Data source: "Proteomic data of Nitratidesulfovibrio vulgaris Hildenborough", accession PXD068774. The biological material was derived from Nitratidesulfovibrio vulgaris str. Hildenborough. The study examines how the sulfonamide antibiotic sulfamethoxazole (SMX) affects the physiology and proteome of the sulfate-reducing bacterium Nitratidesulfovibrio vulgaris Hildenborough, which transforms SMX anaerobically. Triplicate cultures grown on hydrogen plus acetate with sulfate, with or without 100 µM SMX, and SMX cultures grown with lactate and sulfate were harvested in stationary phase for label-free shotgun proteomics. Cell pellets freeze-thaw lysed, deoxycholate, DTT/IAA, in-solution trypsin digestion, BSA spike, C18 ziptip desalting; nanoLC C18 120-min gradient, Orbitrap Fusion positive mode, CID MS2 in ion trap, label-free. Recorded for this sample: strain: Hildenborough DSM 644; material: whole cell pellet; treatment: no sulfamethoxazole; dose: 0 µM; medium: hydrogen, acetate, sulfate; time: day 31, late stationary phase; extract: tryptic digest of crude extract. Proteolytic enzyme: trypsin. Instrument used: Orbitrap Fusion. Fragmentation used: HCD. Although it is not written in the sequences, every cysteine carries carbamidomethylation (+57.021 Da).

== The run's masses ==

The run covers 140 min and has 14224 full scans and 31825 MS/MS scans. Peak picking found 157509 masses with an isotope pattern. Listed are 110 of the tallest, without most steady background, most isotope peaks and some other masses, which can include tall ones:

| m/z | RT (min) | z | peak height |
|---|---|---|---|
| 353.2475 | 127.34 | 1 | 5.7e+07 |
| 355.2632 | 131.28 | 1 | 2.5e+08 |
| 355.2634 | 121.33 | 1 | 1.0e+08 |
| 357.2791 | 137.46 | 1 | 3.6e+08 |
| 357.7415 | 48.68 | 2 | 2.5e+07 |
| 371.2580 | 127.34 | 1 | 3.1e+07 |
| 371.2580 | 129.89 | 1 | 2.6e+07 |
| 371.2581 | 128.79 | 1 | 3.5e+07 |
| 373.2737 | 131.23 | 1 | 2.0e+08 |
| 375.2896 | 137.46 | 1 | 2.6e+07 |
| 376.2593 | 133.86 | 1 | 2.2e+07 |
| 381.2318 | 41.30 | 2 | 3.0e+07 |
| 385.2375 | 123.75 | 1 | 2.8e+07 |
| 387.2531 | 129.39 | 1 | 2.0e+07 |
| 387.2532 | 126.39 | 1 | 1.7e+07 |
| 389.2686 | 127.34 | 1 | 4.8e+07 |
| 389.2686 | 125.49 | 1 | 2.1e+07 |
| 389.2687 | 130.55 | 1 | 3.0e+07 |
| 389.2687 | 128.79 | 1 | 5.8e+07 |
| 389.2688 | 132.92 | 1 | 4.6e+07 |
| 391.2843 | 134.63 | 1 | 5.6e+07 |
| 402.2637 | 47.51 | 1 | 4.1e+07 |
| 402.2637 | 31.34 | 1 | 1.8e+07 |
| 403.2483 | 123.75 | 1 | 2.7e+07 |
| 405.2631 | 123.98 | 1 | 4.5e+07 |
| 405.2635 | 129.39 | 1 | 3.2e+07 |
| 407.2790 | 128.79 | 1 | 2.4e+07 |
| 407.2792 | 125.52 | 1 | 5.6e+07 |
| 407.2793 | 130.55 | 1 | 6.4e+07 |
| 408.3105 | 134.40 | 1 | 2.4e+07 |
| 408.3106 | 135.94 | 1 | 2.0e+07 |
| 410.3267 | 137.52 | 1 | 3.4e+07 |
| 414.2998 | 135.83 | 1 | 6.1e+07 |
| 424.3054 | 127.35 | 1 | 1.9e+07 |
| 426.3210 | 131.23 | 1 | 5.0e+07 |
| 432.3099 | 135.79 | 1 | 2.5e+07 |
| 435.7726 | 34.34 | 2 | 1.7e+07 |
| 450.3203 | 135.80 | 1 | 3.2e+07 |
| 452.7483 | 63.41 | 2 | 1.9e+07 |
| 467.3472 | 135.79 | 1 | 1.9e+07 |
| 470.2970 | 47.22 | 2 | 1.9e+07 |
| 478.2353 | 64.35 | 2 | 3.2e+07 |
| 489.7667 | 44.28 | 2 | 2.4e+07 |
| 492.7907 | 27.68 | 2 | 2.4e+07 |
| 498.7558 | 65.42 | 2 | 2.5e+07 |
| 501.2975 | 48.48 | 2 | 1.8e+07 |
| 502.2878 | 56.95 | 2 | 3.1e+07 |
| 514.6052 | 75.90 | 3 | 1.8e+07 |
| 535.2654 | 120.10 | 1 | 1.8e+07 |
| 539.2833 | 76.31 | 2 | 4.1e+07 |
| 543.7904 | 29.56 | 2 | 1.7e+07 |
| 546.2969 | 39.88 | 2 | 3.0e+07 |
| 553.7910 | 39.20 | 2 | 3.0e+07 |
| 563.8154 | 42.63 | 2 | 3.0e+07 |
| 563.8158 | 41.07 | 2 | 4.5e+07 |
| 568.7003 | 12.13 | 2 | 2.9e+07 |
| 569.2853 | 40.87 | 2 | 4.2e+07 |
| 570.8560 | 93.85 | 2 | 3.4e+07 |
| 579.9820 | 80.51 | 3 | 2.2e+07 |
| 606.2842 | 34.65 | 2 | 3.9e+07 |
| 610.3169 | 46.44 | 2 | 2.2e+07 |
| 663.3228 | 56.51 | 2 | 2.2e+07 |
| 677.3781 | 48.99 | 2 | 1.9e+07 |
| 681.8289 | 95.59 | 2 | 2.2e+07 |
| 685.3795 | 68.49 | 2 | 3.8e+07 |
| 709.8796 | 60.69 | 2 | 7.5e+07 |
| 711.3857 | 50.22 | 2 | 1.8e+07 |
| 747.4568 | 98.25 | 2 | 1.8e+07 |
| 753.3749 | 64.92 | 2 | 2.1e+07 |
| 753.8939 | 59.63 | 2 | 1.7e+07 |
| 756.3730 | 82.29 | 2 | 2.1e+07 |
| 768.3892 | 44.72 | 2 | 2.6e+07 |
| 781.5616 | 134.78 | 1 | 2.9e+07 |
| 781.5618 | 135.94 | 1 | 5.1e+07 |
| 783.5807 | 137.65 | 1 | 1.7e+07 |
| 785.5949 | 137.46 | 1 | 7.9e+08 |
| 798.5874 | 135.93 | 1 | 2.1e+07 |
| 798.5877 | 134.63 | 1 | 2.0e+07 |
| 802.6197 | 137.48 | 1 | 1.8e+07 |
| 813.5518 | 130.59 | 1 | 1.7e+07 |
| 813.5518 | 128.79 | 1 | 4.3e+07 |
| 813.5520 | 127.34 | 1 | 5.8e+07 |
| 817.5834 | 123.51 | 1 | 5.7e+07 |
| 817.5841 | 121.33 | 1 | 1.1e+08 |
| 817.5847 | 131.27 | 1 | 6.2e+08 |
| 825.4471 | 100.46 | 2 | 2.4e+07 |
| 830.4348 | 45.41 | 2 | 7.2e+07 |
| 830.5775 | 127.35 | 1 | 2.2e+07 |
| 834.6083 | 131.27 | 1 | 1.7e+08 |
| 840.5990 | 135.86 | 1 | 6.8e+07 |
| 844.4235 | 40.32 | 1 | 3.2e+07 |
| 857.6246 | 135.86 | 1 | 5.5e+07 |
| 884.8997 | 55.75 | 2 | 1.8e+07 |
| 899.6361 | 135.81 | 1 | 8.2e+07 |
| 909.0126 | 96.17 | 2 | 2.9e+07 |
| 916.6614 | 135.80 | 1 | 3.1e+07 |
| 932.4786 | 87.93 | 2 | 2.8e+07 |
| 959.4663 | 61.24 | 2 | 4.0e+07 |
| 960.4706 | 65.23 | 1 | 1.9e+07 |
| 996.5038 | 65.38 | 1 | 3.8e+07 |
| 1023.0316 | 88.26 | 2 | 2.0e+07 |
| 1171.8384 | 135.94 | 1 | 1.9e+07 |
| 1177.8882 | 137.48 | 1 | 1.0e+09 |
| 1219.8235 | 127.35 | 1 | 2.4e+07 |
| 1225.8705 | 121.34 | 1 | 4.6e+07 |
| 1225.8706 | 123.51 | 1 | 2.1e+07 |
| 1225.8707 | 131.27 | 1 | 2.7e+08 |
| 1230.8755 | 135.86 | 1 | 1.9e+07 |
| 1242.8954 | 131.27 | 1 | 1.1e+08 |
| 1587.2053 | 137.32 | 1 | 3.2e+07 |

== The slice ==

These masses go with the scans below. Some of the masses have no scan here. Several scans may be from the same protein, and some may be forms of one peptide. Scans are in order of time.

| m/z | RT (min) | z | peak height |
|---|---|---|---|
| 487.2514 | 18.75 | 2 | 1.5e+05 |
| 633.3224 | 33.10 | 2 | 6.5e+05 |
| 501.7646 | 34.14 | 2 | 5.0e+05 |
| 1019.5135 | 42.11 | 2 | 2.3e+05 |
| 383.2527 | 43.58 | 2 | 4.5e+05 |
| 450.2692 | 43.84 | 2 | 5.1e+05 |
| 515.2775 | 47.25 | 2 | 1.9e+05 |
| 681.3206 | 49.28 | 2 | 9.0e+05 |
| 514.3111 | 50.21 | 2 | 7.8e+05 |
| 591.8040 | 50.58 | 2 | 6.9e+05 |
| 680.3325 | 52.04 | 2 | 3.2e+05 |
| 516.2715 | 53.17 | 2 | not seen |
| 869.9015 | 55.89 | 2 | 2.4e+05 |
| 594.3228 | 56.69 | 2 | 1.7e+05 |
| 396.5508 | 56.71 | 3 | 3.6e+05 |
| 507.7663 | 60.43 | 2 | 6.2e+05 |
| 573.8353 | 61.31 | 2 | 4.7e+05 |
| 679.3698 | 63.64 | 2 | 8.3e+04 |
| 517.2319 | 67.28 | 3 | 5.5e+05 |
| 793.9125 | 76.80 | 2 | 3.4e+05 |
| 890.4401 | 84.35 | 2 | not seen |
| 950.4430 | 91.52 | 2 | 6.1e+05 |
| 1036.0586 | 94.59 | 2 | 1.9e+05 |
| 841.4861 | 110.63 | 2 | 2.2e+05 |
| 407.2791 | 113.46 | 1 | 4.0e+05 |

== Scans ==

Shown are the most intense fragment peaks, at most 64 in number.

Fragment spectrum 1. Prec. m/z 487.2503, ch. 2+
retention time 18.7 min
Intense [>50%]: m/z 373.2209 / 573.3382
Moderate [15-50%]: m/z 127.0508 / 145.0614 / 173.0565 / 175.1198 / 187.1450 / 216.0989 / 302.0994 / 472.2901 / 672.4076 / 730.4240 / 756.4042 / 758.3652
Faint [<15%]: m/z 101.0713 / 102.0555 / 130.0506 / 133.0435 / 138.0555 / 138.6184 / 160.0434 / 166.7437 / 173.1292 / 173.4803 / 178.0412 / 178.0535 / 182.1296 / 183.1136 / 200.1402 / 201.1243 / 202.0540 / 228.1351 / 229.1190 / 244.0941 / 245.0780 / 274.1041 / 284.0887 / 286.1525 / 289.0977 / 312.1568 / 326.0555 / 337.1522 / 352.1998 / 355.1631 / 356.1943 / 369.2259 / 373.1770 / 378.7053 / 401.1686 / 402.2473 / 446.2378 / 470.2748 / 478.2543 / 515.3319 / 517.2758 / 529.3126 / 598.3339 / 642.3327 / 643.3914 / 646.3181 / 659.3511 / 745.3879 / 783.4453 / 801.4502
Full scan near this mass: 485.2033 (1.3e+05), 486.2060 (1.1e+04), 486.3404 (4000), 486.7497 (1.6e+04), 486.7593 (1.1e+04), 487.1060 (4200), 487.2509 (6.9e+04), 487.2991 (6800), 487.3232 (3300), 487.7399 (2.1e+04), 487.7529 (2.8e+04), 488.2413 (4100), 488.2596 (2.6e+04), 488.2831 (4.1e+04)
Interpretation: GDEVTVPTR
How sure: 99%
Alternatives: none
Peak assignments: y(1) at 175.1198 | y(3) at 373.2209 | y(4) at 472.2901 | y(5) at 573.3382 | y(6) at 672.4076 | y(7) at 801.4502 | b(2) at 173.0565 | b(3) at 302.0994 | b(4) at 401.1686 | y(3)-NH3 at 356.1943 | y(4)-NH3^2 at 228.1351 | y(7)-H2O at 783.4453 | b(3)-H2O at 284.0887 | a(2) at 145.0614 | a(3) at 274.1041 | int VT-CO at 173.1292 | int VT-H2O at 183.1136 | int VT at 201.1243 | int EV at 229.1190 | int DE at 245.0780 | imm E at 102.0555

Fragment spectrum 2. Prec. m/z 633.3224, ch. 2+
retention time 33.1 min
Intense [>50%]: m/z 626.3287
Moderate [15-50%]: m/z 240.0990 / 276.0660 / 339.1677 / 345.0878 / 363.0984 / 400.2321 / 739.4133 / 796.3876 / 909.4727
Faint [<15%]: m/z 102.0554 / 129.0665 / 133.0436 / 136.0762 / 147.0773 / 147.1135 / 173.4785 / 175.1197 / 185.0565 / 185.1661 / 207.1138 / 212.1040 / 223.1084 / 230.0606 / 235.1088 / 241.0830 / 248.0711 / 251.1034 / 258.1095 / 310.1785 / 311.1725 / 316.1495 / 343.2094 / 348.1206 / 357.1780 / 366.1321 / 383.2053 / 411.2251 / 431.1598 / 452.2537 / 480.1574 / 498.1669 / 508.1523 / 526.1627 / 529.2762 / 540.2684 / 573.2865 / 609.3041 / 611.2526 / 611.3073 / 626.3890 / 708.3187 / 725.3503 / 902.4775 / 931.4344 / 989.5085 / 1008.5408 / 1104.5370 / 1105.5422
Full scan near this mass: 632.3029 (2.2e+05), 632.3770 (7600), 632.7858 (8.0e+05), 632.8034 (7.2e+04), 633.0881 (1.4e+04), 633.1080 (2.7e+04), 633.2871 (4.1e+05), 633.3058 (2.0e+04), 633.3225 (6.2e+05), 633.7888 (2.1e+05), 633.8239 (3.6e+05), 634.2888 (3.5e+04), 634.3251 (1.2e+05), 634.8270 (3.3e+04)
Interpretation: EQVLANAETYK
How sure: 99%
Alternatives: none
Peak assignments: y(1) at 147.1135 | y(2) at 310.1785 | y(3) at 411.2251 | y(4) at 540.2684 | y(5) at 611.3073 | y(6) at 725.3503 | y(7) at 796.3876 | y(8) at 909.4727 | y(9) at 1008.5408 | b(2) at 258.1095 | b(3) at 357.1780 | y(6)-NH3 at 708.3187 | b(2)-H2O at 240.0990 | b(2)-NH3 at 241.0830 | b(3)-H2O at 339.1677 | b(4)-H2O at 452.2537 | a(1) at 102.0554 | imm Y at 136.0762

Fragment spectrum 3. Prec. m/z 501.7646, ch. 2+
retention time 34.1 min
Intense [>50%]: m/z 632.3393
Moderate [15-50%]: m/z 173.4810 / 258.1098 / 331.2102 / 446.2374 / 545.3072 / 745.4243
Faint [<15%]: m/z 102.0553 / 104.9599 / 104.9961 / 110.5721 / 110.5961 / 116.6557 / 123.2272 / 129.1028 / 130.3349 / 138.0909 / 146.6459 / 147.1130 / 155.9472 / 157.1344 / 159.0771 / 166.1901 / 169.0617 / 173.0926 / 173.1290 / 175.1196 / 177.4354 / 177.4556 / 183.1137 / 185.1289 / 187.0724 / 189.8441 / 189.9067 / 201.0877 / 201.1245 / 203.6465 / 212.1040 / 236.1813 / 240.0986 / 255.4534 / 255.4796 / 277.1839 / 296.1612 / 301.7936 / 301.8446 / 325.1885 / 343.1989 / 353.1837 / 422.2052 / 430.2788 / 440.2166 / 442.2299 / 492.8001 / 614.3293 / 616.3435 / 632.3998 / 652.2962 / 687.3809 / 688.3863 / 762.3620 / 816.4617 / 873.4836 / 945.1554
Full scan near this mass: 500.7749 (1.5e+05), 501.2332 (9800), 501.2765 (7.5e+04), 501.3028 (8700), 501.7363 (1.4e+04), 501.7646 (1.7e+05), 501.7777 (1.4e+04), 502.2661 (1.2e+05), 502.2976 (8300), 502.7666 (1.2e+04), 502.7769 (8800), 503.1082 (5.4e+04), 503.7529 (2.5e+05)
Interpretation: EGALSVDGVR
How sure: 99%
Alternatives: none
Peak assignments: y(1) at 175.1196 | y(3) at 331.2102 | y(4) at 446.2374 | y(5) at 545.3072 | y(6) at 632.3393 | y(7) at 745.4243 | y(8) at 816.4617 | y(9) at 873.4836 | b(2) at 187.0724 | b(3) at 258.1098 | y(6)-H2O at 614.3293 | b(2)-H2O at 169.0617 | b(3)-H2O at 240.0986 | b(4)-H2O at 353.1837 | b(5)-H2O at 440.2166 | a(1) at 102.0553 | a(2) at 159.0771 | int AL-CO at 157.1344 | int LS-CO at 173.1290 | int LS-H2O at 183.1137 | int AL at 185.1289 | int LS at 201.1245

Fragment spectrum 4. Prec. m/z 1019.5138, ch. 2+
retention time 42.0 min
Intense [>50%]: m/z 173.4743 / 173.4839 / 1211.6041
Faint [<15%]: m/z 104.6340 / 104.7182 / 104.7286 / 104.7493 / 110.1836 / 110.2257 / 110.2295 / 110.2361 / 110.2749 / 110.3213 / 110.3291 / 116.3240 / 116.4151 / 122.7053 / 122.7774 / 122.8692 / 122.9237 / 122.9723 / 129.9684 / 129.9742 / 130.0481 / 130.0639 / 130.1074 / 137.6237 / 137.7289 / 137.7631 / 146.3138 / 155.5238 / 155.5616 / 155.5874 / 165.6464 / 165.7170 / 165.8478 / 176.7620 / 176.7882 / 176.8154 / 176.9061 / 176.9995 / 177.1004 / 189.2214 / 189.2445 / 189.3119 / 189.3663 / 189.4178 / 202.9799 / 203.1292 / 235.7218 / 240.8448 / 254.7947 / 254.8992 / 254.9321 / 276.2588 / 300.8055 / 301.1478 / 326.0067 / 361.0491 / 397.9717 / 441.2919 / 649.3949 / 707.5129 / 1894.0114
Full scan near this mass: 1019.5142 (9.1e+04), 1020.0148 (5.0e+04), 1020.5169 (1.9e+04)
Interpretation: no confident match

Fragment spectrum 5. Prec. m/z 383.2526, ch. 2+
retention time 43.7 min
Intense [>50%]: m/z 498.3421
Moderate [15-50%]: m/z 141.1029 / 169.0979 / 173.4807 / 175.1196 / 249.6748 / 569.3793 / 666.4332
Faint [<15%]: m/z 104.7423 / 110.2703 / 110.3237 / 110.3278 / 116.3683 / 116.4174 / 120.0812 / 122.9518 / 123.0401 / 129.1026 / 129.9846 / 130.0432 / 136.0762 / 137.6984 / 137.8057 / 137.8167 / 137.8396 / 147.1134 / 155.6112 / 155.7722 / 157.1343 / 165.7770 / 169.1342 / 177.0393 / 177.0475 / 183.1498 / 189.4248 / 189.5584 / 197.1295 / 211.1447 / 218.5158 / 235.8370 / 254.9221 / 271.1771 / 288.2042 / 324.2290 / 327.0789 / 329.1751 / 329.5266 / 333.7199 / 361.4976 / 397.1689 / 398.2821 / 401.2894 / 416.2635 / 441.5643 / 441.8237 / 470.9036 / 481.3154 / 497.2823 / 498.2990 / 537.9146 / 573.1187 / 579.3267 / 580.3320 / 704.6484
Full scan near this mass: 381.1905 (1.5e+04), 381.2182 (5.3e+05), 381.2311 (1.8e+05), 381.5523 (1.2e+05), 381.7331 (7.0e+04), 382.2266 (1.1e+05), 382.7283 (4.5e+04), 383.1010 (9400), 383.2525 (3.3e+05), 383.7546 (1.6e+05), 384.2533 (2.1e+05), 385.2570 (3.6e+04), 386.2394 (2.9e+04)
Interpretation: VPAPLLR
How sure: 98%
Alternatives: none
Peak assignments: y(1) at 175.1196 | y(2) at 288.2042 | y(3) at 401.2894 | y(4) at 498.3421 | y(4)^2 at 249.6748 | y(5) at 569.3793 | y(6) at 666.4332 | y(6)^2 at 333.7199 | b(2) at 197.1295 | y(2)-NH3 at 271.1771 | y(4)-NH3 at 481.3154 | a(2) at 169.1342 | int PA-CO at 141.1029 | int PA at 169.0979 | int PL-CO at 183.1498 | int PL at 211.1447 | int PLL at 324.2290

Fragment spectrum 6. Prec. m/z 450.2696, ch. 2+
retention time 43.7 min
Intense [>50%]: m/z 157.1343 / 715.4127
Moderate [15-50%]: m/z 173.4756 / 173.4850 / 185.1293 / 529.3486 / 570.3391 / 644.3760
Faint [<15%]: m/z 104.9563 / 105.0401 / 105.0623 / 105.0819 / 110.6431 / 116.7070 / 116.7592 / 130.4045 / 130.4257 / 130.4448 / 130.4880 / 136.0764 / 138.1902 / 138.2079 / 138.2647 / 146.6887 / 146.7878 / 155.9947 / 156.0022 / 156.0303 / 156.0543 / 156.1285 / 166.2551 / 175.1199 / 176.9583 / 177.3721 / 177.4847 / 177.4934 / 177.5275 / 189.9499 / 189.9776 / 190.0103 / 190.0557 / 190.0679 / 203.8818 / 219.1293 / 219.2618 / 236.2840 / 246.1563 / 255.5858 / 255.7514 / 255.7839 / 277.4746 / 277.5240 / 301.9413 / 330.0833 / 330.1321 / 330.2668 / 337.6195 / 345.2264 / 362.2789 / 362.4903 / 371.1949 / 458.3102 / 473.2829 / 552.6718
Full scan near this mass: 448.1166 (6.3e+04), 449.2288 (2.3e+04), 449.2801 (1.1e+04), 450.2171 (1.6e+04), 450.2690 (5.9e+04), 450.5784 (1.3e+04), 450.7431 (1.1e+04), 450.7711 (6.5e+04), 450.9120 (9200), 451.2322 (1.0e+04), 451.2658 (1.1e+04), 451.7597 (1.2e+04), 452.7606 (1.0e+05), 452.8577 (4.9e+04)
Interpretation: ALADALVAR
How sure: 99%
Alternatives: none
Peak assignments: y(1) at 175.1199 | y(2) at 246.1563 | y(3) at 345.2264 | y(4) at 458.3102 | y(5) at 529.3486 | y(6) at 644.3760 | y(7) at 715.4127 | b(2) at 185.1293 | b(4) at 371.1949 | a(2) at 157.1343

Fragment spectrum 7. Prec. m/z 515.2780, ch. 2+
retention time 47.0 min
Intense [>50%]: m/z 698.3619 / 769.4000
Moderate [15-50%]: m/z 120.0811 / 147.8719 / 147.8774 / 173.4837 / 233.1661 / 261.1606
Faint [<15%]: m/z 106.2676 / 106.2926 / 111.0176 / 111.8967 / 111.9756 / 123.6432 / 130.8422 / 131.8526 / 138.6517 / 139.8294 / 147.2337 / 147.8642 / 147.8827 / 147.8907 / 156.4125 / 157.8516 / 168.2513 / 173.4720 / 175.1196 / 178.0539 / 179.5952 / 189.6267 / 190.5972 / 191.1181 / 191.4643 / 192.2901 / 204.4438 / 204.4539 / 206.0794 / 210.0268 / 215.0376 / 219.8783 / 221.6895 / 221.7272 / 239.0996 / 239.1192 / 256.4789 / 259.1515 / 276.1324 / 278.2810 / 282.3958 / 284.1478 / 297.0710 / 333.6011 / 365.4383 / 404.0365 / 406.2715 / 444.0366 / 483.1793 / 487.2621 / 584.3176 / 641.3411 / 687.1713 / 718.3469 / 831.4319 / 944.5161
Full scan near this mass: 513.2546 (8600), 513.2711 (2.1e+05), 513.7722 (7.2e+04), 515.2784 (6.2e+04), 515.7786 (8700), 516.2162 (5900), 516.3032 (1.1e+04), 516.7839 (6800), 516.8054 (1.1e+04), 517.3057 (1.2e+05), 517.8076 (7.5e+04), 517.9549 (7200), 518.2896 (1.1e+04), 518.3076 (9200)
Interpretation: LFAGGPPGTGR
How sure: 99%
Alternatives: none
Peak assignments: y(1) at 175.1196 | y(5) at 487.2621 | y(6) at 584.3176 | y(7) at 641.3411 | y(8) at 698.3619 | y(9) at 769.4000 | b(2) at 261.1606 | y(6)-NH3^2 at 284.1478 | a(2) at 233.1661 | imm F at 120.0811

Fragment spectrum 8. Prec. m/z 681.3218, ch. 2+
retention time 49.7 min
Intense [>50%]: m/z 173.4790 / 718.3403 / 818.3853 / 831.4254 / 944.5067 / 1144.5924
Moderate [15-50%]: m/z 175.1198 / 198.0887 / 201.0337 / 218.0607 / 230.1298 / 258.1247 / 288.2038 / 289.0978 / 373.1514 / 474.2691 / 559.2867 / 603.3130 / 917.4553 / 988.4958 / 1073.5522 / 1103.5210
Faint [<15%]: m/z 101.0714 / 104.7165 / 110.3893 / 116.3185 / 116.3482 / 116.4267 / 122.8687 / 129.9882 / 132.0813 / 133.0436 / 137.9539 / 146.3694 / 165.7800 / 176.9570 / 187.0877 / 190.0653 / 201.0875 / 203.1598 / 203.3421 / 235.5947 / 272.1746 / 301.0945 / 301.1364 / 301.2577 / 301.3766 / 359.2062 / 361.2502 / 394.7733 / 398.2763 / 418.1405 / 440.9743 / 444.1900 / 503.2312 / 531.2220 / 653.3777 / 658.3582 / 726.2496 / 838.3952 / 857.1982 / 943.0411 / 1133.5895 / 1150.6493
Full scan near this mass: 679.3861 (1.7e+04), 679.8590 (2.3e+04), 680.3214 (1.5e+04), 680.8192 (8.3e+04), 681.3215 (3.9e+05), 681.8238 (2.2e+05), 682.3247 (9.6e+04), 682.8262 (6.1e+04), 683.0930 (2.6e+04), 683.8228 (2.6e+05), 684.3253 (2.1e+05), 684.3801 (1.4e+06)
Interpretation: GCAELIDEGELR
How sure: 99%
Alternatives: none
Peak assignments: y(1) at 175.1198 | y(2) at 288.2038 | y(4) at 474.2691 | y(5) at 603.3130 | y(6) at 718.3403 | y(7) at 831.4254 | y(8) at 944.5067 | y(9) at 1073.5522 | y(10) at 1144.5924 | b(2) at 218.0607 | b(3) at 289.0978 | b(4) at 418.1405 | b(5) at 531.2220 | a(2) at 190.0653 | a(5) at 503.2312 | int AE at 201.0875 | imm C(cam) at 133.0436

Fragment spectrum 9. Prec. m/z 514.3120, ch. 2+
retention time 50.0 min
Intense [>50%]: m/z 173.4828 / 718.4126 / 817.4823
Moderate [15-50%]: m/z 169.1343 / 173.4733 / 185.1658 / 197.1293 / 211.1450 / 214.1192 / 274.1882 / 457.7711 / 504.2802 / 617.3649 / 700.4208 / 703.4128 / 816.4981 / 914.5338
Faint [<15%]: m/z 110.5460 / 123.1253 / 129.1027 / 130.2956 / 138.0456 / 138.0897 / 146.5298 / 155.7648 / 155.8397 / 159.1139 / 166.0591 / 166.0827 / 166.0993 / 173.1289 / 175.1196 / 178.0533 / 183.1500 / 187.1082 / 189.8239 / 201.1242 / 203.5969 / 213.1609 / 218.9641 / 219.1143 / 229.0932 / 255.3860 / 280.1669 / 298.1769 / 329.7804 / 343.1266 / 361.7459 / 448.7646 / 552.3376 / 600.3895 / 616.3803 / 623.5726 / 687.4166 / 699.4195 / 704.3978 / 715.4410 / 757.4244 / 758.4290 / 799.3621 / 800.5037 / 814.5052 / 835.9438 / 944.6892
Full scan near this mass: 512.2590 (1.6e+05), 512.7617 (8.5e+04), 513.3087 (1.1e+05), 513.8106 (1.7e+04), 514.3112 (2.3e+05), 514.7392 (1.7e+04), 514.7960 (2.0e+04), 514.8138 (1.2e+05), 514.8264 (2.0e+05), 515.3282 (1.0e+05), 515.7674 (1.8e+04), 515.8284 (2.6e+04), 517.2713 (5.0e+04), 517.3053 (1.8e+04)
Interpretation: LPVTLTEVR
How sure: 99%
Alternatives: none
Peak assignments: y(1) at 175.1196 | y(2) at 274.1882 | y(4) at 504.2802 | y(5) at 617.3649 | y(6) at 718.4126 | y(7) at 817.4823 | y(8) at 914.5338 | y(8)^2 at 457.7711 | b(2) at 211.1450 | y(8)-H2O^2 at 448.7646 | a(2) at 183.1500 | int PV-CO at 169.1343 | int VT-CO at 173.1289 | int PV at 197.1293 | int VT at 201.1242 | int PVT-H2O at 280.1669 | int PVT at 298.1769

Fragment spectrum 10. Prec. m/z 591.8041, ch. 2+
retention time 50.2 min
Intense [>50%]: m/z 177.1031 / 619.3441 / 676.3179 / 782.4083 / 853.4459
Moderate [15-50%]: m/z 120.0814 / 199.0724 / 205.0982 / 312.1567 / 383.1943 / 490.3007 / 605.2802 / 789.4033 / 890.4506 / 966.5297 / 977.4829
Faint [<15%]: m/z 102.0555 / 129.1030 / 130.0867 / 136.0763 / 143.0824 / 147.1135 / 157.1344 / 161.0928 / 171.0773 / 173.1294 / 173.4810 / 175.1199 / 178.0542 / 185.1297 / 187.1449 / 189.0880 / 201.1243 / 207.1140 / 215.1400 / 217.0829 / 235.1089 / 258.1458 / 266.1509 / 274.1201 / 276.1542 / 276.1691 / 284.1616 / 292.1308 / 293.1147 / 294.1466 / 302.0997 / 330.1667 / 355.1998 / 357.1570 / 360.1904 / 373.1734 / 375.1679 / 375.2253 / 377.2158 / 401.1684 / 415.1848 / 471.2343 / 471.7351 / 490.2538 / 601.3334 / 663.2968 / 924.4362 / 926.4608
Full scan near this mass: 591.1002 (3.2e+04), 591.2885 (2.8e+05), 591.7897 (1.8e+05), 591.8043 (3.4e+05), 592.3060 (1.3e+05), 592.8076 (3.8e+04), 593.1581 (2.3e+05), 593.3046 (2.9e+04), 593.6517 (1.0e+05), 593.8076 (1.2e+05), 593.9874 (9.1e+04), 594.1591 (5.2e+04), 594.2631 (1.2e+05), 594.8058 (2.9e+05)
Interpretation: ESLAYELTTR
How sure: 99%
Alternatives: none
Peak assignments: y(1) at 175.1199 | y(2) at 276.1691 | y(3) at 377.2158 | y(4) at 490.3007 | y(5) at 619.3441 | y(6) at 782.4083 | y(7) at 853.4459 | y(8) at 966.5297 | b(2) at 217.0829 | b(3) at 330.1667 | y(3)-NH3 at 360.1904 | y(5)-H2O at 601.3334 | b(2)-H2O at 199.0724 | b(3)-H2O at 312.1567 | b(4)-H2O at 383.1943 | a(1) at 102.0555 | a(2) at 189.0880 | int LA-CO at 157.1344 | int SL-CO at 173.1294 | int LA at 185.1297 | int LT-CO at 187.1449 | int SL at 201.1243 | int AY-CO at 207.1140 | int LT at 215.1400 | int AY at 235.1089 | int YE at 293.1147 | imm Y at 136.0763
Probably co-isolated: GFSTLADDVEK (2+), giving y(1) at 147.1135 | b(2) at 205.0982 | y(2) at 276.1542 | b(3) at 292.1308 | y(3) at 375.2253 | y(4) at 490.2538 | y(5) at 605.2802 | y(6) at 676.3179 | y(7) at 789.4033 | y(8) at 890.4506 | y(9) at 977.4829

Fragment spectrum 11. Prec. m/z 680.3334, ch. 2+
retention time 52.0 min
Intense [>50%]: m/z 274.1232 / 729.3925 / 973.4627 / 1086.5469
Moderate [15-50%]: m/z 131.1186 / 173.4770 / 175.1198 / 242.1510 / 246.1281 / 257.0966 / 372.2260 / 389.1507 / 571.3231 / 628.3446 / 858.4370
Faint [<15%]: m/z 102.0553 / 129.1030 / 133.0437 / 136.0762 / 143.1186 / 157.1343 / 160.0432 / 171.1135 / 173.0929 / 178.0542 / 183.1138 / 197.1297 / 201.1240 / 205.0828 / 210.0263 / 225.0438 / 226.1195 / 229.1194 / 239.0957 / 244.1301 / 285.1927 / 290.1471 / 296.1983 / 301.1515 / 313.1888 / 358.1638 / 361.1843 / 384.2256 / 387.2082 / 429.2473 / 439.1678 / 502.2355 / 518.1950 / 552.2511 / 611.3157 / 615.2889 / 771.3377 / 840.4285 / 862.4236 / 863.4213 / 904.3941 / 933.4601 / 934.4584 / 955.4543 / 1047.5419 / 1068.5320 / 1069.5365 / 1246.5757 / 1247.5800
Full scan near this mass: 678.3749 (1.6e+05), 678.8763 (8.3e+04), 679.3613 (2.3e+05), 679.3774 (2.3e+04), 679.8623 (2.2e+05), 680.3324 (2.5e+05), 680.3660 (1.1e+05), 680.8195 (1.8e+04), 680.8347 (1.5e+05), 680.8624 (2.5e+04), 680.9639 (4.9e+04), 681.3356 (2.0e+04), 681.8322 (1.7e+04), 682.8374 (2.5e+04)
Interpretation: LCLDETGPLADR
How sure: 99%
Alternatives: none
Peak assignments: y(1) at 175.1198 | y(2) at 290.1471 | y(3) at 361.1843 | y(5) at 571.3231 | y(6) at 628.3446 | y(7) at 729.3925 | y(8) at 858.4370 | y(9) at 973.4627 | y(10) at 1086.5469 | y(11) at 1246.5757 | b(2) at 274.1232 | b(3) at 387.2082 | b(4) at 502.2355 | y(6)-NH3 at 611.3157 | y(8)-H2O at 840.4285 | y(9)-H2O at 955.4543 | y(10)-H2O at 1068.5320 | b(7)-H2O at 771.3377 | a(2) at 246.1281 | int LD-CO at 201.1240 | int LD at 229.1194 | int LDE at 358.1638 | int CLD at 389.1507 | int CLDE at 518.1950 | imm E at 102.0553 | imm C(cam) at 133.0437 | y(10)-H2O iso1 at 1069.5365 | y(11) iso1 at 1247.5800

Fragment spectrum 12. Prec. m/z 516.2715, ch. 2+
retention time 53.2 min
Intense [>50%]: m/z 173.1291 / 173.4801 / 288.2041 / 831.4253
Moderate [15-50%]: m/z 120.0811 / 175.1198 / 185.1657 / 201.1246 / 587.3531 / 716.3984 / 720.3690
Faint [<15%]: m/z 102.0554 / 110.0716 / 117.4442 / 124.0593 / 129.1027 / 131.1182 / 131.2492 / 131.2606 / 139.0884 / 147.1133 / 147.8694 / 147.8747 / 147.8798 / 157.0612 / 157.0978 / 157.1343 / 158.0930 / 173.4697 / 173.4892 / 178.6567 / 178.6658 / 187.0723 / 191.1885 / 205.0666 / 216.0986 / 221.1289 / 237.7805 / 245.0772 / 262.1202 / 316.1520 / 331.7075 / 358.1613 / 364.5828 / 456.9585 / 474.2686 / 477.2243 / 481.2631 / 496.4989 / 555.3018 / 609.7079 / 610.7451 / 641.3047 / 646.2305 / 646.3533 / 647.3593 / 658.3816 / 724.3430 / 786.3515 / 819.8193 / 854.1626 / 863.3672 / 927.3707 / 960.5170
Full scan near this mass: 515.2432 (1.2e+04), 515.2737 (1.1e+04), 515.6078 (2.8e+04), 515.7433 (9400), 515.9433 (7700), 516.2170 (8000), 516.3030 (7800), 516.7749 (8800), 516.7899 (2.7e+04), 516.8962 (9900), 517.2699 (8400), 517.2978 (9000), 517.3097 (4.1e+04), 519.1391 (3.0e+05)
Interpretation: SLDEIADLR
How sure: 99%
Alternatives: none
Peak assignments: y(1) at 175.1198 | y(2) at 288.2041 | y(4) at 474.2686 | y(5) at 587.3531 | y(6) at 716.3984 | y(7) at 831.4253 | b(2) at 201.1246 | b(3) at 316.1520 | y(1)-NH3 at 158.0930 | a(2) at 173.1291 | int AD at 187.0723 | int DE at 245.0772 | int LDE at 358.1613 | imm E at 102.0554

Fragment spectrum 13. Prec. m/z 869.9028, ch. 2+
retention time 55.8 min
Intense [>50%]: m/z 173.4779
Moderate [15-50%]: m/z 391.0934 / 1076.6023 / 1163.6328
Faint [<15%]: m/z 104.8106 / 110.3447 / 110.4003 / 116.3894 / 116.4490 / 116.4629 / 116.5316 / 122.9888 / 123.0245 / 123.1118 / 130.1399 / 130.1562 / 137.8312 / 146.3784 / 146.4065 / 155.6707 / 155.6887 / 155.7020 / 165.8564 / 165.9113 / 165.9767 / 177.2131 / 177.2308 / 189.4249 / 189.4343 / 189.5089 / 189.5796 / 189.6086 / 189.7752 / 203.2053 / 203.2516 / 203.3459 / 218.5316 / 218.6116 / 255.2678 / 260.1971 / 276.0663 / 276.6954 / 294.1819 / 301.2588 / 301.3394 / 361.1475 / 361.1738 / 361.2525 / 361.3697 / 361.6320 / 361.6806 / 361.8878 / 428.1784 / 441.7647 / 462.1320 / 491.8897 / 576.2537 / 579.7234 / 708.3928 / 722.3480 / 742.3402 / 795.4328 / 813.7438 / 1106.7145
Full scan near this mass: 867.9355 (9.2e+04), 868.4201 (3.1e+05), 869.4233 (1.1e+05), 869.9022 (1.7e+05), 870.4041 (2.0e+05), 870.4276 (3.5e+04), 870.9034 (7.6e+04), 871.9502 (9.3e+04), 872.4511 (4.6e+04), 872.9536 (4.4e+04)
Interpretation: CDDANSPLASGEYVIK
How sure: 99%
Alternatives: none
Peak assignments: y(2) at 260.1971 | y(6) at 708.3928 | y(7) at 795.4328 | y(10) at 1076.6023 | y(11) at 1163.6328 | b(2) at 276.0663 | b(3) at 391.0934 | b(4) at 462.1320

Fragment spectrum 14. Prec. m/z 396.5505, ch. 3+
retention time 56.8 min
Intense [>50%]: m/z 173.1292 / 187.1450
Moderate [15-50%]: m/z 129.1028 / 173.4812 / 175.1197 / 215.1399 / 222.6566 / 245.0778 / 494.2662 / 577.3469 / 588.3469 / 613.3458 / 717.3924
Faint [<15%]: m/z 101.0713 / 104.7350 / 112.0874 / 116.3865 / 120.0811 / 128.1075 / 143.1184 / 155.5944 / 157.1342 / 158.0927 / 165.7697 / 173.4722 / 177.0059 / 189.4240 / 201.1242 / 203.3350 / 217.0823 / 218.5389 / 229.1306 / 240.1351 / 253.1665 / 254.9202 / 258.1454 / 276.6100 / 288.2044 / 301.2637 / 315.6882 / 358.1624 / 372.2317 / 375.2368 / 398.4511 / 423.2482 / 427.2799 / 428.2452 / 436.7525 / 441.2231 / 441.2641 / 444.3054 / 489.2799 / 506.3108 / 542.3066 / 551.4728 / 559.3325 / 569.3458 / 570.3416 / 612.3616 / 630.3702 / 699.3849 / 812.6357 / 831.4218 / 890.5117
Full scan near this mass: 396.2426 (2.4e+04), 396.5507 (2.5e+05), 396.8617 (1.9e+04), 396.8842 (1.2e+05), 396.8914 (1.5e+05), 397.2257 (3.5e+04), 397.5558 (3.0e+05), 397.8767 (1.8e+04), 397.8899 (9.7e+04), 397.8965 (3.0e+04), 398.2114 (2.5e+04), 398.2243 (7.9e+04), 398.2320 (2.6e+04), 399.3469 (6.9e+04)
Relative to scan 12, this peptide measures about 156.10 Da heavier. Shared peaks include that scan's b(2) and y(1). Moved by the same mass: scan 12's y(2) to 444.3054 (y(3) here), y(4) to 630.3702 (y(5) here).
Interpretation: SLDEIADLRR
How sure: 99%
Alternatives: none
Peak assignments: y(1) at 175.1197 | y(3) at 444.3054 | y(3)^2 at 222.6566 | y(4) at 559.3325 | y(5) at 630.3702 | y(5)^2 at 315.6882 | y(6)^2 at 372.2317 | y(7)^2 at 436.7525 | y(8)^2 at 494.2662 | b(2) at 201.1242 | y(1)-NH3 at 158.0927 | y(3)-NH3 at 427.2799 | y(4)-NH3 at 542.3066 | y(5)-H2O at 612.3616 | y(5)-NH3 at 613.3458 | a(2) at 173.1292 | int DE-CO at 217.0823 | int DE at 245.0778 | int LDE at 358.1624 | imm R-NH3 at 112.0874

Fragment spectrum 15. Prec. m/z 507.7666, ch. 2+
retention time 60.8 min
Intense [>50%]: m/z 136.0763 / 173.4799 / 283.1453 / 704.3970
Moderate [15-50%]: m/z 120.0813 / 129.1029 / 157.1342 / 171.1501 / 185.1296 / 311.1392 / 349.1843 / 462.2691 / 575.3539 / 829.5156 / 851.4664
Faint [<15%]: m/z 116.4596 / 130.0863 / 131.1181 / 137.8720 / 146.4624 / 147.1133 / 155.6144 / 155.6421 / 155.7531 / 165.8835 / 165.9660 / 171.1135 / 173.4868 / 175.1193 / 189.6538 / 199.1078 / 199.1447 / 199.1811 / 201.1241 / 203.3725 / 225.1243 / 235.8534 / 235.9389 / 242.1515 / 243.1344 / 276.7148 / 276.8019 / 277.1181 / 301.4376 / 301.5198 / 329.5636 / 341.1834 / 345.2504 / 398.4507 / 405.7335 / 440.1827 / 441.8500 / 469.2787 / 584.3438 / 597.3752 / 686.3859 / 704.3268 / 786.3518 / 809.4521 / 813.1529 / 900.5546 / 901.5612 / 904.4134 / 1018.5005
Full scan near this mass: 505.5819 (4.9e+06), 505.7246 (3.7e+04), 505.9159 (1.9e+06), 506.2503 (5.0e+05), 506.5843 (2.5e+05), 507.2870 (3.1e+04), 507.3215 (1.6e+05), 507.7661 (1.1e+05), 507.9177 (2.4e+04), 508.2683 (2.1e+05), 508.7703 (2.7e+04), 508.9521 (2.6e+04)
Interpretation: YFELISSR
How sure: 99%
Alternatives: none
Peak assignments: y(1) at 175.1193 | y(3) at 349.1843 | y(4) at 462.2691 | y(5) at 575.3539 | y(6) at 704.3970 | y(7) at 851.4664 | b(2) at 311.1392 | b(3) at 440.1827 | y(6)-H2O at 686.3859 | a(2) at 283.1453 | int IS at 201.1241 | int EL-H2O at 225.1243 | int EL at 243.1344 | int FE at 277.1181 | imm F at 120.0813 | imm Y at 136.0763
Probably co-isolated: LAGSNLLVVK (2+), giving y(1) at 147.1133 | b(2) at 185.1296 | b(3) at 242.1515 | y(3) at 345.2504 | y(8) at 829.5156 | y(9) at 900.5546

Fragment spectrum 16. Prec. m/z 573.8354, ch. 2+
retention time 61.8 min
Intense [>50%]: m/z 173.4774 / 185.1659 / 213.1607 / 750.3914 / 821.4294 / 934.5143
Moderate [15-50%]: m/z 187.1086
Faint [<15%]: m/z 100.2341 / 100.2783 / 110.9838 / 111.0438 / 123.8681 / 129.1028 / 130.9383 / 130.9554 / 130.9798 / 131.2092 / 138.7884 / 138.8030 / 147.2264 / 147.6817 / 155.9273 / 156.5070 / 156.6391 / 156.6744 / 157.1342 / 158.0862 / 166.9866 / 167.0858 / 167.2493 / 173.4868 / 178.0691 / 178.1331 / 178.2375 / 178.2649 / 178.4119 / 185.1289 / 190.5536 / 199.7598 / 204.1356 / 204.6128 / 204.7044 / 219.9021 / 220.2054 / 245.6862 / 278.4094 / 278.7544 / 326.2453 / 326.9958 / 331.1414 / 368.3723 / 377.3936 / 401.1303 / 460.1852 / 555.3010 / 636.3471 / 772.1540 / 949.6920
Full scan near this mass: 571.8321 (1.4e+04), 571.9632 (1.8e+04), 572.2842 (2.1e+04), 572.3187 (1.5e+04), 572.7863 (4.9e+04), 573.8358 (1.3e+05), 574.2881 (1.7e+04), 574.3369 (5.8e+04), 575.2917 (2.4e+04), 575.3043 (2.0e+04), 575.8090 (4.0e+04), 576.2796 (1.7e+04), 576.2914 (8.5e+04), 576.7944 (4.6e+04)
Interpretation: IVIAGGSGFIGR
How sure: 90%
Alternatives: none
Peak assignments: y(6) at 636.3471 | y(8) at 750.3914 | y(9) at 821.4294 | y(10) at 934.5143 | b(2) at 213.1607 | b(3) at 326.2453 | a(2) at 185.1659 | int IA-CO at 157.1342 | int IA at 185.1289

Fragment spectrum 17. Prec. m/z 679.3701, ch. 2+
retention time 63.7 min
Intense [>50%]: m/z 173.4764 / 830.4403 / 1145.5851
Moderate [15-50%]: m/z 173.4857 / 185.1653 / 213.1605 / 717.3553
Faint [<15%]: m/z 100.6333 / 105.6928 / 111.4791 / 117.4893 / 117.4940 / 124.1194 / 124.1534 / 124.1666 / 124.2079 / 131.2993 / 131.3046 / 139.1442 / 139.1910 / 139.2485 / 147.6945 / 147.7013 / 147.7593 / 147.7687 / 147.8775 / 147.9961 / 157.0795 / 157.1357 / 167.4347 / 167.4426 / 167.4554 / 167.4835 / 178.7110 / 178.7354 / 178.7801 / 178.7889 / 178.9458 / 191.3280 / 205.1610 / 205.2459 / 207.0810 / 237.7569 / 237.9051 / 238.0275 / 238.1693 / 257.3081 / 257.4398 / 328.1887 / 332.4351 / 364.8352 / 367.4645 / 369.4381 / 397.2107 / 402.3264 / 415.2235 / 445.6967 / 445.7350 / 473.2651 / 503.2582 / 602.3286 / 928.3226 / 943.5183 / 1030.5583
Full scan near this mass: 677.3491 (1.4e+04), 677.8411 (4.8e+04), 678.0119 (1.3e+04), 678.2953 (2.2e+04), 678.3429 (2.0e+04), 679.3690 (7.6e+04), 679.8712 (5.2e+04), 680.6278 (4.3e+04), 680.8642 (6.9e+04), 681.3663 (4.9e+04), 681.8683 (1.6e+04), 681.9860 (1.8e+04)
Interpretation: IVDSILDVAQER
How sure: 99%
Alternatives: none
Peak assignments: y(4) at 503.2582 | y(5) at 602.3286 | y(6) at 717.3553 | y(7) at 830.4403 | y(8) at 943.5183 | y(9) at 1030.5583 | y(10) at 1145.5851 | b(2) at 213.1605 | b(3) at 328.1887 | b(4) at 415.2235 | b(4)-H2O at 397.2107 | a(2) at 185.1653

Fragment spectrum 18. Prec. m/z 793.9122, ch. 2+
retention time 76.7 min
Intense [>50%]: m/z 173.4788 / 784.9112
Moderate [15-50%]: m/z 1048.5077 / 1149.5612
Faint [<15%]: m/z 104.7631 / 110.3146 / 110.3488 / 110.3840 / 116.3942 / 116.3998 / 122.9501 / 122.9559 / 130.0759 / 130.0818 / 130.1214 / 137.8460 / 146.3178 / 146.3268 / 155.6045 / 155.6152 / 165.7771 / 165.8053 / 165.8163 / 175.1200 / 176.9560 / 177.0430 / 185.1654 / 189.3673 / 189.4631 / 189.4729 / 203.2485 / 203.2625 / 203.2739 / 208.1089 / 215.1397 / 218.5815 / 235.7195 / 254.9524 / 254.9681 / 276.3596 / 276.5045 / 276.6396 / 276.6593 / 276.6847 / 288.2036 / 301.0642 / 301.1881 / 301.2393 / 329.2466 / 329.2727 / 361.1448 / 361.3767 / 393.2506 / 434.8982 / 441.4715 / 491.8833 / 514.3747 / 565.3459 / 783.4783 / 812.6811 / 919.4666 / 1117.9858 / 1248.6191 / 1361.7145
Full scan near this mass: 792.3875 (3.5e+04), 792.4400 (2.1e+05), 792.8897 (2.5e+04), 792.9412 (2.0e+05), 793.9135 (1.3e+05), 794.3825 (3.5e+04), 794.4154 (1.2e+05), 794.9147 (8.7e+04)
Interpretation: QPLVTEASTWGELR
How sure: 99%
Alternatives: none
Peak assignments: y(1) at 175.1200 | y(2) at 288.2036 | y(8) at 919.4666 | y(9) at 1048.5077 | y(10) at 1149.5612 | y(11) at 1248.6191 | y(12) at 1361.7145 | b(2)-H2O at 208.1089 | parent-H2O^2 at 784.9112

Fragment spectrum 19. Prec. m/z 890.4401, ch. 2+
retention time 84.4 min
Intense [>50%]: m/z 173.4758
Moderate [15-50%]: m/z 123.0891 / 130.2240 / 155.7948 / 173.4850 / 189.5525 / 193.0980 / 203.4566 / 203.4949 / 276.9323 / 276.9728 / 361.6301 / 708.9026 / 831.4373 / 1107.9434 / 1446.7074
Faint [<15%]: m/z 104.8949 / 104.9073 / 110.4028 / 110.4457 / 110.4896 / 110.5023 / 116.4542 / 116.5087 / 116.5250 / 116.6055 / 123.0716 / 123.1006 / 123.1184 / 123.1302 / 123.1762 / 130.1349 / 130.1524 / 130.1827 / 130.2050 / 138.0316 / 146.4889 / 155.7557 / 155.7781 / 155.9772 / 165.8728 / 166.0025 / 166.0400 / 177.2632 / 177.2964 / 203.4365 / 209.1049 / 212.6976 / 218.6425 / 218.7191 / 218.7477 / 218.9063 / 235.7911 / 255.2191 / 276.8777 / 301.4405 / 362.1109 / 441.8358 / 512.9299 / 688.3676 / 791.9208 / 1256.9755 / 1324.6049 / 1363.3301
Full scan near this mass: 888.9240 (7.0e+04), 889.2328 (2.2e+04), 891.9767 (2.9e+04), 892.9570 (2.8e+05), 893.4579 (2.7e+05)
Interpretation: unidentified

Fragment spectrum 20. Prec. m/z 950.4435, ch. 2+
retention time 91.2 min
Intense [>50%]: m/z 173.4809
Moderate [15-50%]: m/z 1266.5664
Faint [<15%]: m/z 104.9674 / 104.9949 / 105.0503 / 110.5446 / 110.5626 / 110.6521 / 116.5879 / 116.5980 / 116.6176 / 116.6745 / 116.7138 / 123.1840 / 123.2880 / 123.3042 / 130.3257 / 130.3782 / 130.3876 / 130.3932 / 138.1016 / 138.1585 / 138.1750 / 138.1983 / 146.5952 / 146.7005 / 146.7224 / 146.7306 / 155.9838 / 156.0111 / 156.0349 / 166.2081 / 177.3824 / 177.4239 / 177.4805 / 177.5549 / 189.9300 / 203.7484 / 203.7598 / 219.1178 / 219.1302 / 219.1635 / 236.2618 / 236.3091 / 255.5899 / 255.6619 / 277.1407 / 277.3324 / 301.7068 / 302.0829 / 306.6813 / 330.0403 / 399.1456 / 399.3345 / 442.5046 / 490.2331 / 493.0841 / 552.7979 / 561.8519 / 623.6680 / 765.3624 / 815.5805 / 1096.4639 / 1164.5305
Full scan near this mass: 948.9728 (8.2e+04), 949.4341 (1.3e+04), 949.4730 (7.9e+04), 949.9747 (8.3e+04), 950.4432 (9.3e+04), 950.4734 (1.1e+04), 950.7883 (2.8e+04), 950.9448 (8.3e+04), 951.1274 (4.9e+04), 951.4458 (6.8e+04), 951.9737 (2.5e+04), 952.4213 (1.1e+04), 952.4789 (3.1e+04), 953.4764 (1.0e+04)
Interpretation: SLGNYVGIDESPADMFGK
How sure: 60%
Alternatives: none
Peak assignments: y(7) at 765.3624 | y(10) at 1096.4639 | y(12) at 1266.5664

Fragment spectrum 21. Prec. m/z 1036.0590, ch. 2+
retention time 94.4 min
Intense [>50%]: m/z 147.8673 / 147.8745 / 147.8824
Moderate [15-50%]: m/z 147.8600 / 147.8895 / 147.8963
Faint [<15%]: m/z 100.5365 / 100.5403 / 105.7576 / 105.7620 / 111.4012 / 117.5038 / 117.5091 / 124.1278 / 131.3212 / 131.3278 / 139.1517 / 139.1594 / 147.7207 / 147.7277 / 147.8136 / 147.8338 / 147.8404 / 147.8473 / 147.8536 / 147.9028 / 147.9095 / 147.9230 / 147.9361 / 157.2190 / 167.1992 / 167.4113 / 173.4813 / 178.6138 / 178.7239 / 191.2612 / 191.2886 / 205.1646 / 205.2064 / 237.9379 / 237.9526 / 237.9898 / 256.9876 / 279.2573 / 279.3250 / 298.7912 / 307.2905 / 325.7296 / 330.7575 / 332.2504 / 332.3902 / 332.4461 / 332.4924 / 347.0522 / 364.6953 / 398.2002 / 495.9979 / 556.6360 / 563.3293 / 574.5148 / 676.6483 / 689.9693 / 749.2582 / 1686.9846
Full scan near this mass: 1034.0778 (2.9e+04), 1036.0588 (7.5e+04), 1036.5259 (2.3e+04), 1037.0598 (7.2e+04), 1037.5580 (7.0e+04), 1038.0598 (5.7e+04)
Interpretation: none found

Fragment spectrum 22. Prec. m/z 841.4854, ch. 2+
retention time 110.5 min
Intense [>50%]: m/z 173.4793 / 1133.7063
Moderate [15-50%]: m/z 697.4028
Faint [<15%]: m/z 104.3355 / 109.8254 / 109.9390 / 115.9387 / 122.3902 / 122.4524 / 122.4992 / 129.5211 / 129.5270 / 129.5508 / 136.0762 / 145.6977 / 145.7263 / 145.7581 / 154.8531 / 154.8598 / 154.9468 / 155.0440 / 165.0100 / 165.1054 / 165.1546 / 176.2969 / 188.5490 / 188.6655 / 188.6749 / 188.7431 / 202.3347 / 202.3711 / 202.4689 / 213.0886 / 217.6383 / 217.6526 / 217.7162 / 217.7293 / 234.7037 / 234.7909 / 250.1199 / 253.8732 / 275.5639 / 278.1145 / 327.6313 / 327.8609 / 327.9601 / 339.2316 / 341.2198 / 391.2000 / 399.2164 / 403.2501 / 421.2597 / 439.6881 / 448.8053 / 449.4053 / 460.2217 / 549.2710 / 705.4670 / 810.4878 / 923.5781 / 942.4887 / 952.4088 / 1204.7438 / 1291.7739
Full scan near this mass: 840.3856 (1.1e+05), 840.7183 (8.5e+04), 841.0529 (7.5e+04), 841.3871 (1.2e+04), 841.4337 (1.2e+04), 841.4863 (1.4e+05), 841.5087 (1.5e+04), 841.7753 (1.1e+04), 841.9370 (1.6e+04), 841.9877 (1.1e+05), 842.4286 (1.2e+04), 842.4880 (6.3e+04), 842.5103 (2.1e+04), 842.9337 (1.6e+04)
Interpretation: NYLSAPLLLPPLGSAR
How sure: 90%
Alternatives: none
Peak assignments: y(7) at 697.4028 | y(8) at 810.4878 | y(9) at 923.5781 | y(11) at 1133.7063 | y(12) at 1204.7438 | y(13) at 1291.7739 | b(2) at 278.1145 | b(3) at 391.2000 | b(5) at 549.2710 | b(4)-H2O at 460.2217 | a(2) at 250.1199 | imm Y at 136.0762

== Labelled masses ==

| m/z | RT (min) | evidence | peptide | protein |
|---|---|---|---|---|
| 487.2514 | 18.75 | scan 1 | GDEVTVPTR | NAD-dependent epimerase/dehydratase (Q727C3) |
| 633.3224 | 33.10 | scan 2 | EQVLANAETYK | tyrS |
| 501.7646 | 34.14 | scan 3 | EGALSVDGVR | tyrS |
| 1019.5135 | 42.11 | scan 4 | unassigned | - |
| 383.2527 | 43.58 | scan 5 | VPAPLLR | NAD-dependent epimerase/dehydratase (Q727C3) |
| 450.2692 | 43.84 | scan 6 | ALADALVAR | NAD-dependent epimerase/dehydratase (Q727C3) |
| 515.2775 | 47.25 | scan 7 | LFAGGPPGTGR | NAD-dependent epimerase/dehydratase (Q727C3) |
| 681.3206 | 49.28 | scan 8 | GCAELIDEGELR | tyrS |
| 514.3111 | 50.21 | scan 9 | LPVTLTEVR | Conserved domain protein (Q727R8) |
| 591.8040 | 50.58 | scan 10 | ESLAYELTTR | tyrS |
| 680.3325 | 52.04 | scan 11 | LCLDETGPLADR | diguanylate cyclase (Q726B9) |
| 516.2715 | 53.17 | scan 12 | SLDEIADLR | tyrS |
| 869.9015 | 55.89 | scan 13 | CDDANSPLASGEYVIK | tyrS |
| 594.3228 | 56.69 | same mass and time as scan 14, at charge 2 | SLDEIADLRR | tyrS |
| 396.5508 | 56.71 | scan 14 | SLDEIADLRR | tyrS |
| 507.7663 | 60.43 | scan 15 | YFELISSR | tyrS |
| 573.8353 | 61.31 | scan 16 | IVIAGGSGFIGR | NAD-dependent epimerase/dehydratase (Q727C3) |
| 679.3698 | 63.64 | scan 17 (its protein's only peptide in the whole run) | IVDSILDVAQER | Universal stress protein family (Q72EN5) (rests on one peptide) |
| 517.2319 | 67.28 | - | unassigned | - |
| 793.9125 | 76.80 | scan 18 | QPLVTEASTWGELR | diguanylate cyclase (Q726B9) |
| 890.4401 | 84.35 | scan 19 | unassigned | - |
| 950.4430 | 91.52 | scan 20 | SLGNYVGIDESPADMFGK (uncertain) | tyrS, if the peptide is right |
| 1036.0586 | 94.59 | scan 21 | unassigned | - |
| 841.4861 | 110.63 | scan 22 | NYLSAPLLLPPLGSAR | Conserved domain protein (Q727R8) |
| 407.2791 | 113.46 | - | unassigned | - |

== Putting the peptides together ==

- Scans 1, 5, 6, 7 and 16: 5 peptides of NAD-dependent epimerase/dehydratase (DVU_2932, Q727C3). These scans cover residues 3-32, 190-200 and 257-263 of its 308 residues.
- Scans 2, 3, 8, 10, 12, 13, 14 and 15: 8 peptides of Tyrosine--tRNA ligase (tyrS, Q72DH6). These scans cover residues 14-25, 95-105, 259-276, 290-299 and 361-386 of its 398 residues. Scan 20 may belong here too.
- Scans 9 and 22: 2 peptides of Conserved domain protein (DVU_2787, Q727R8). These scans cover residues 64-72 and 83-98 of its 152 residues.
- Scans 11 and 18: 2 peptides of diguanylate cyclase (DVU_3180, Q726B9). These scans cover residues 156-167 and 386-399 of its 833 residues.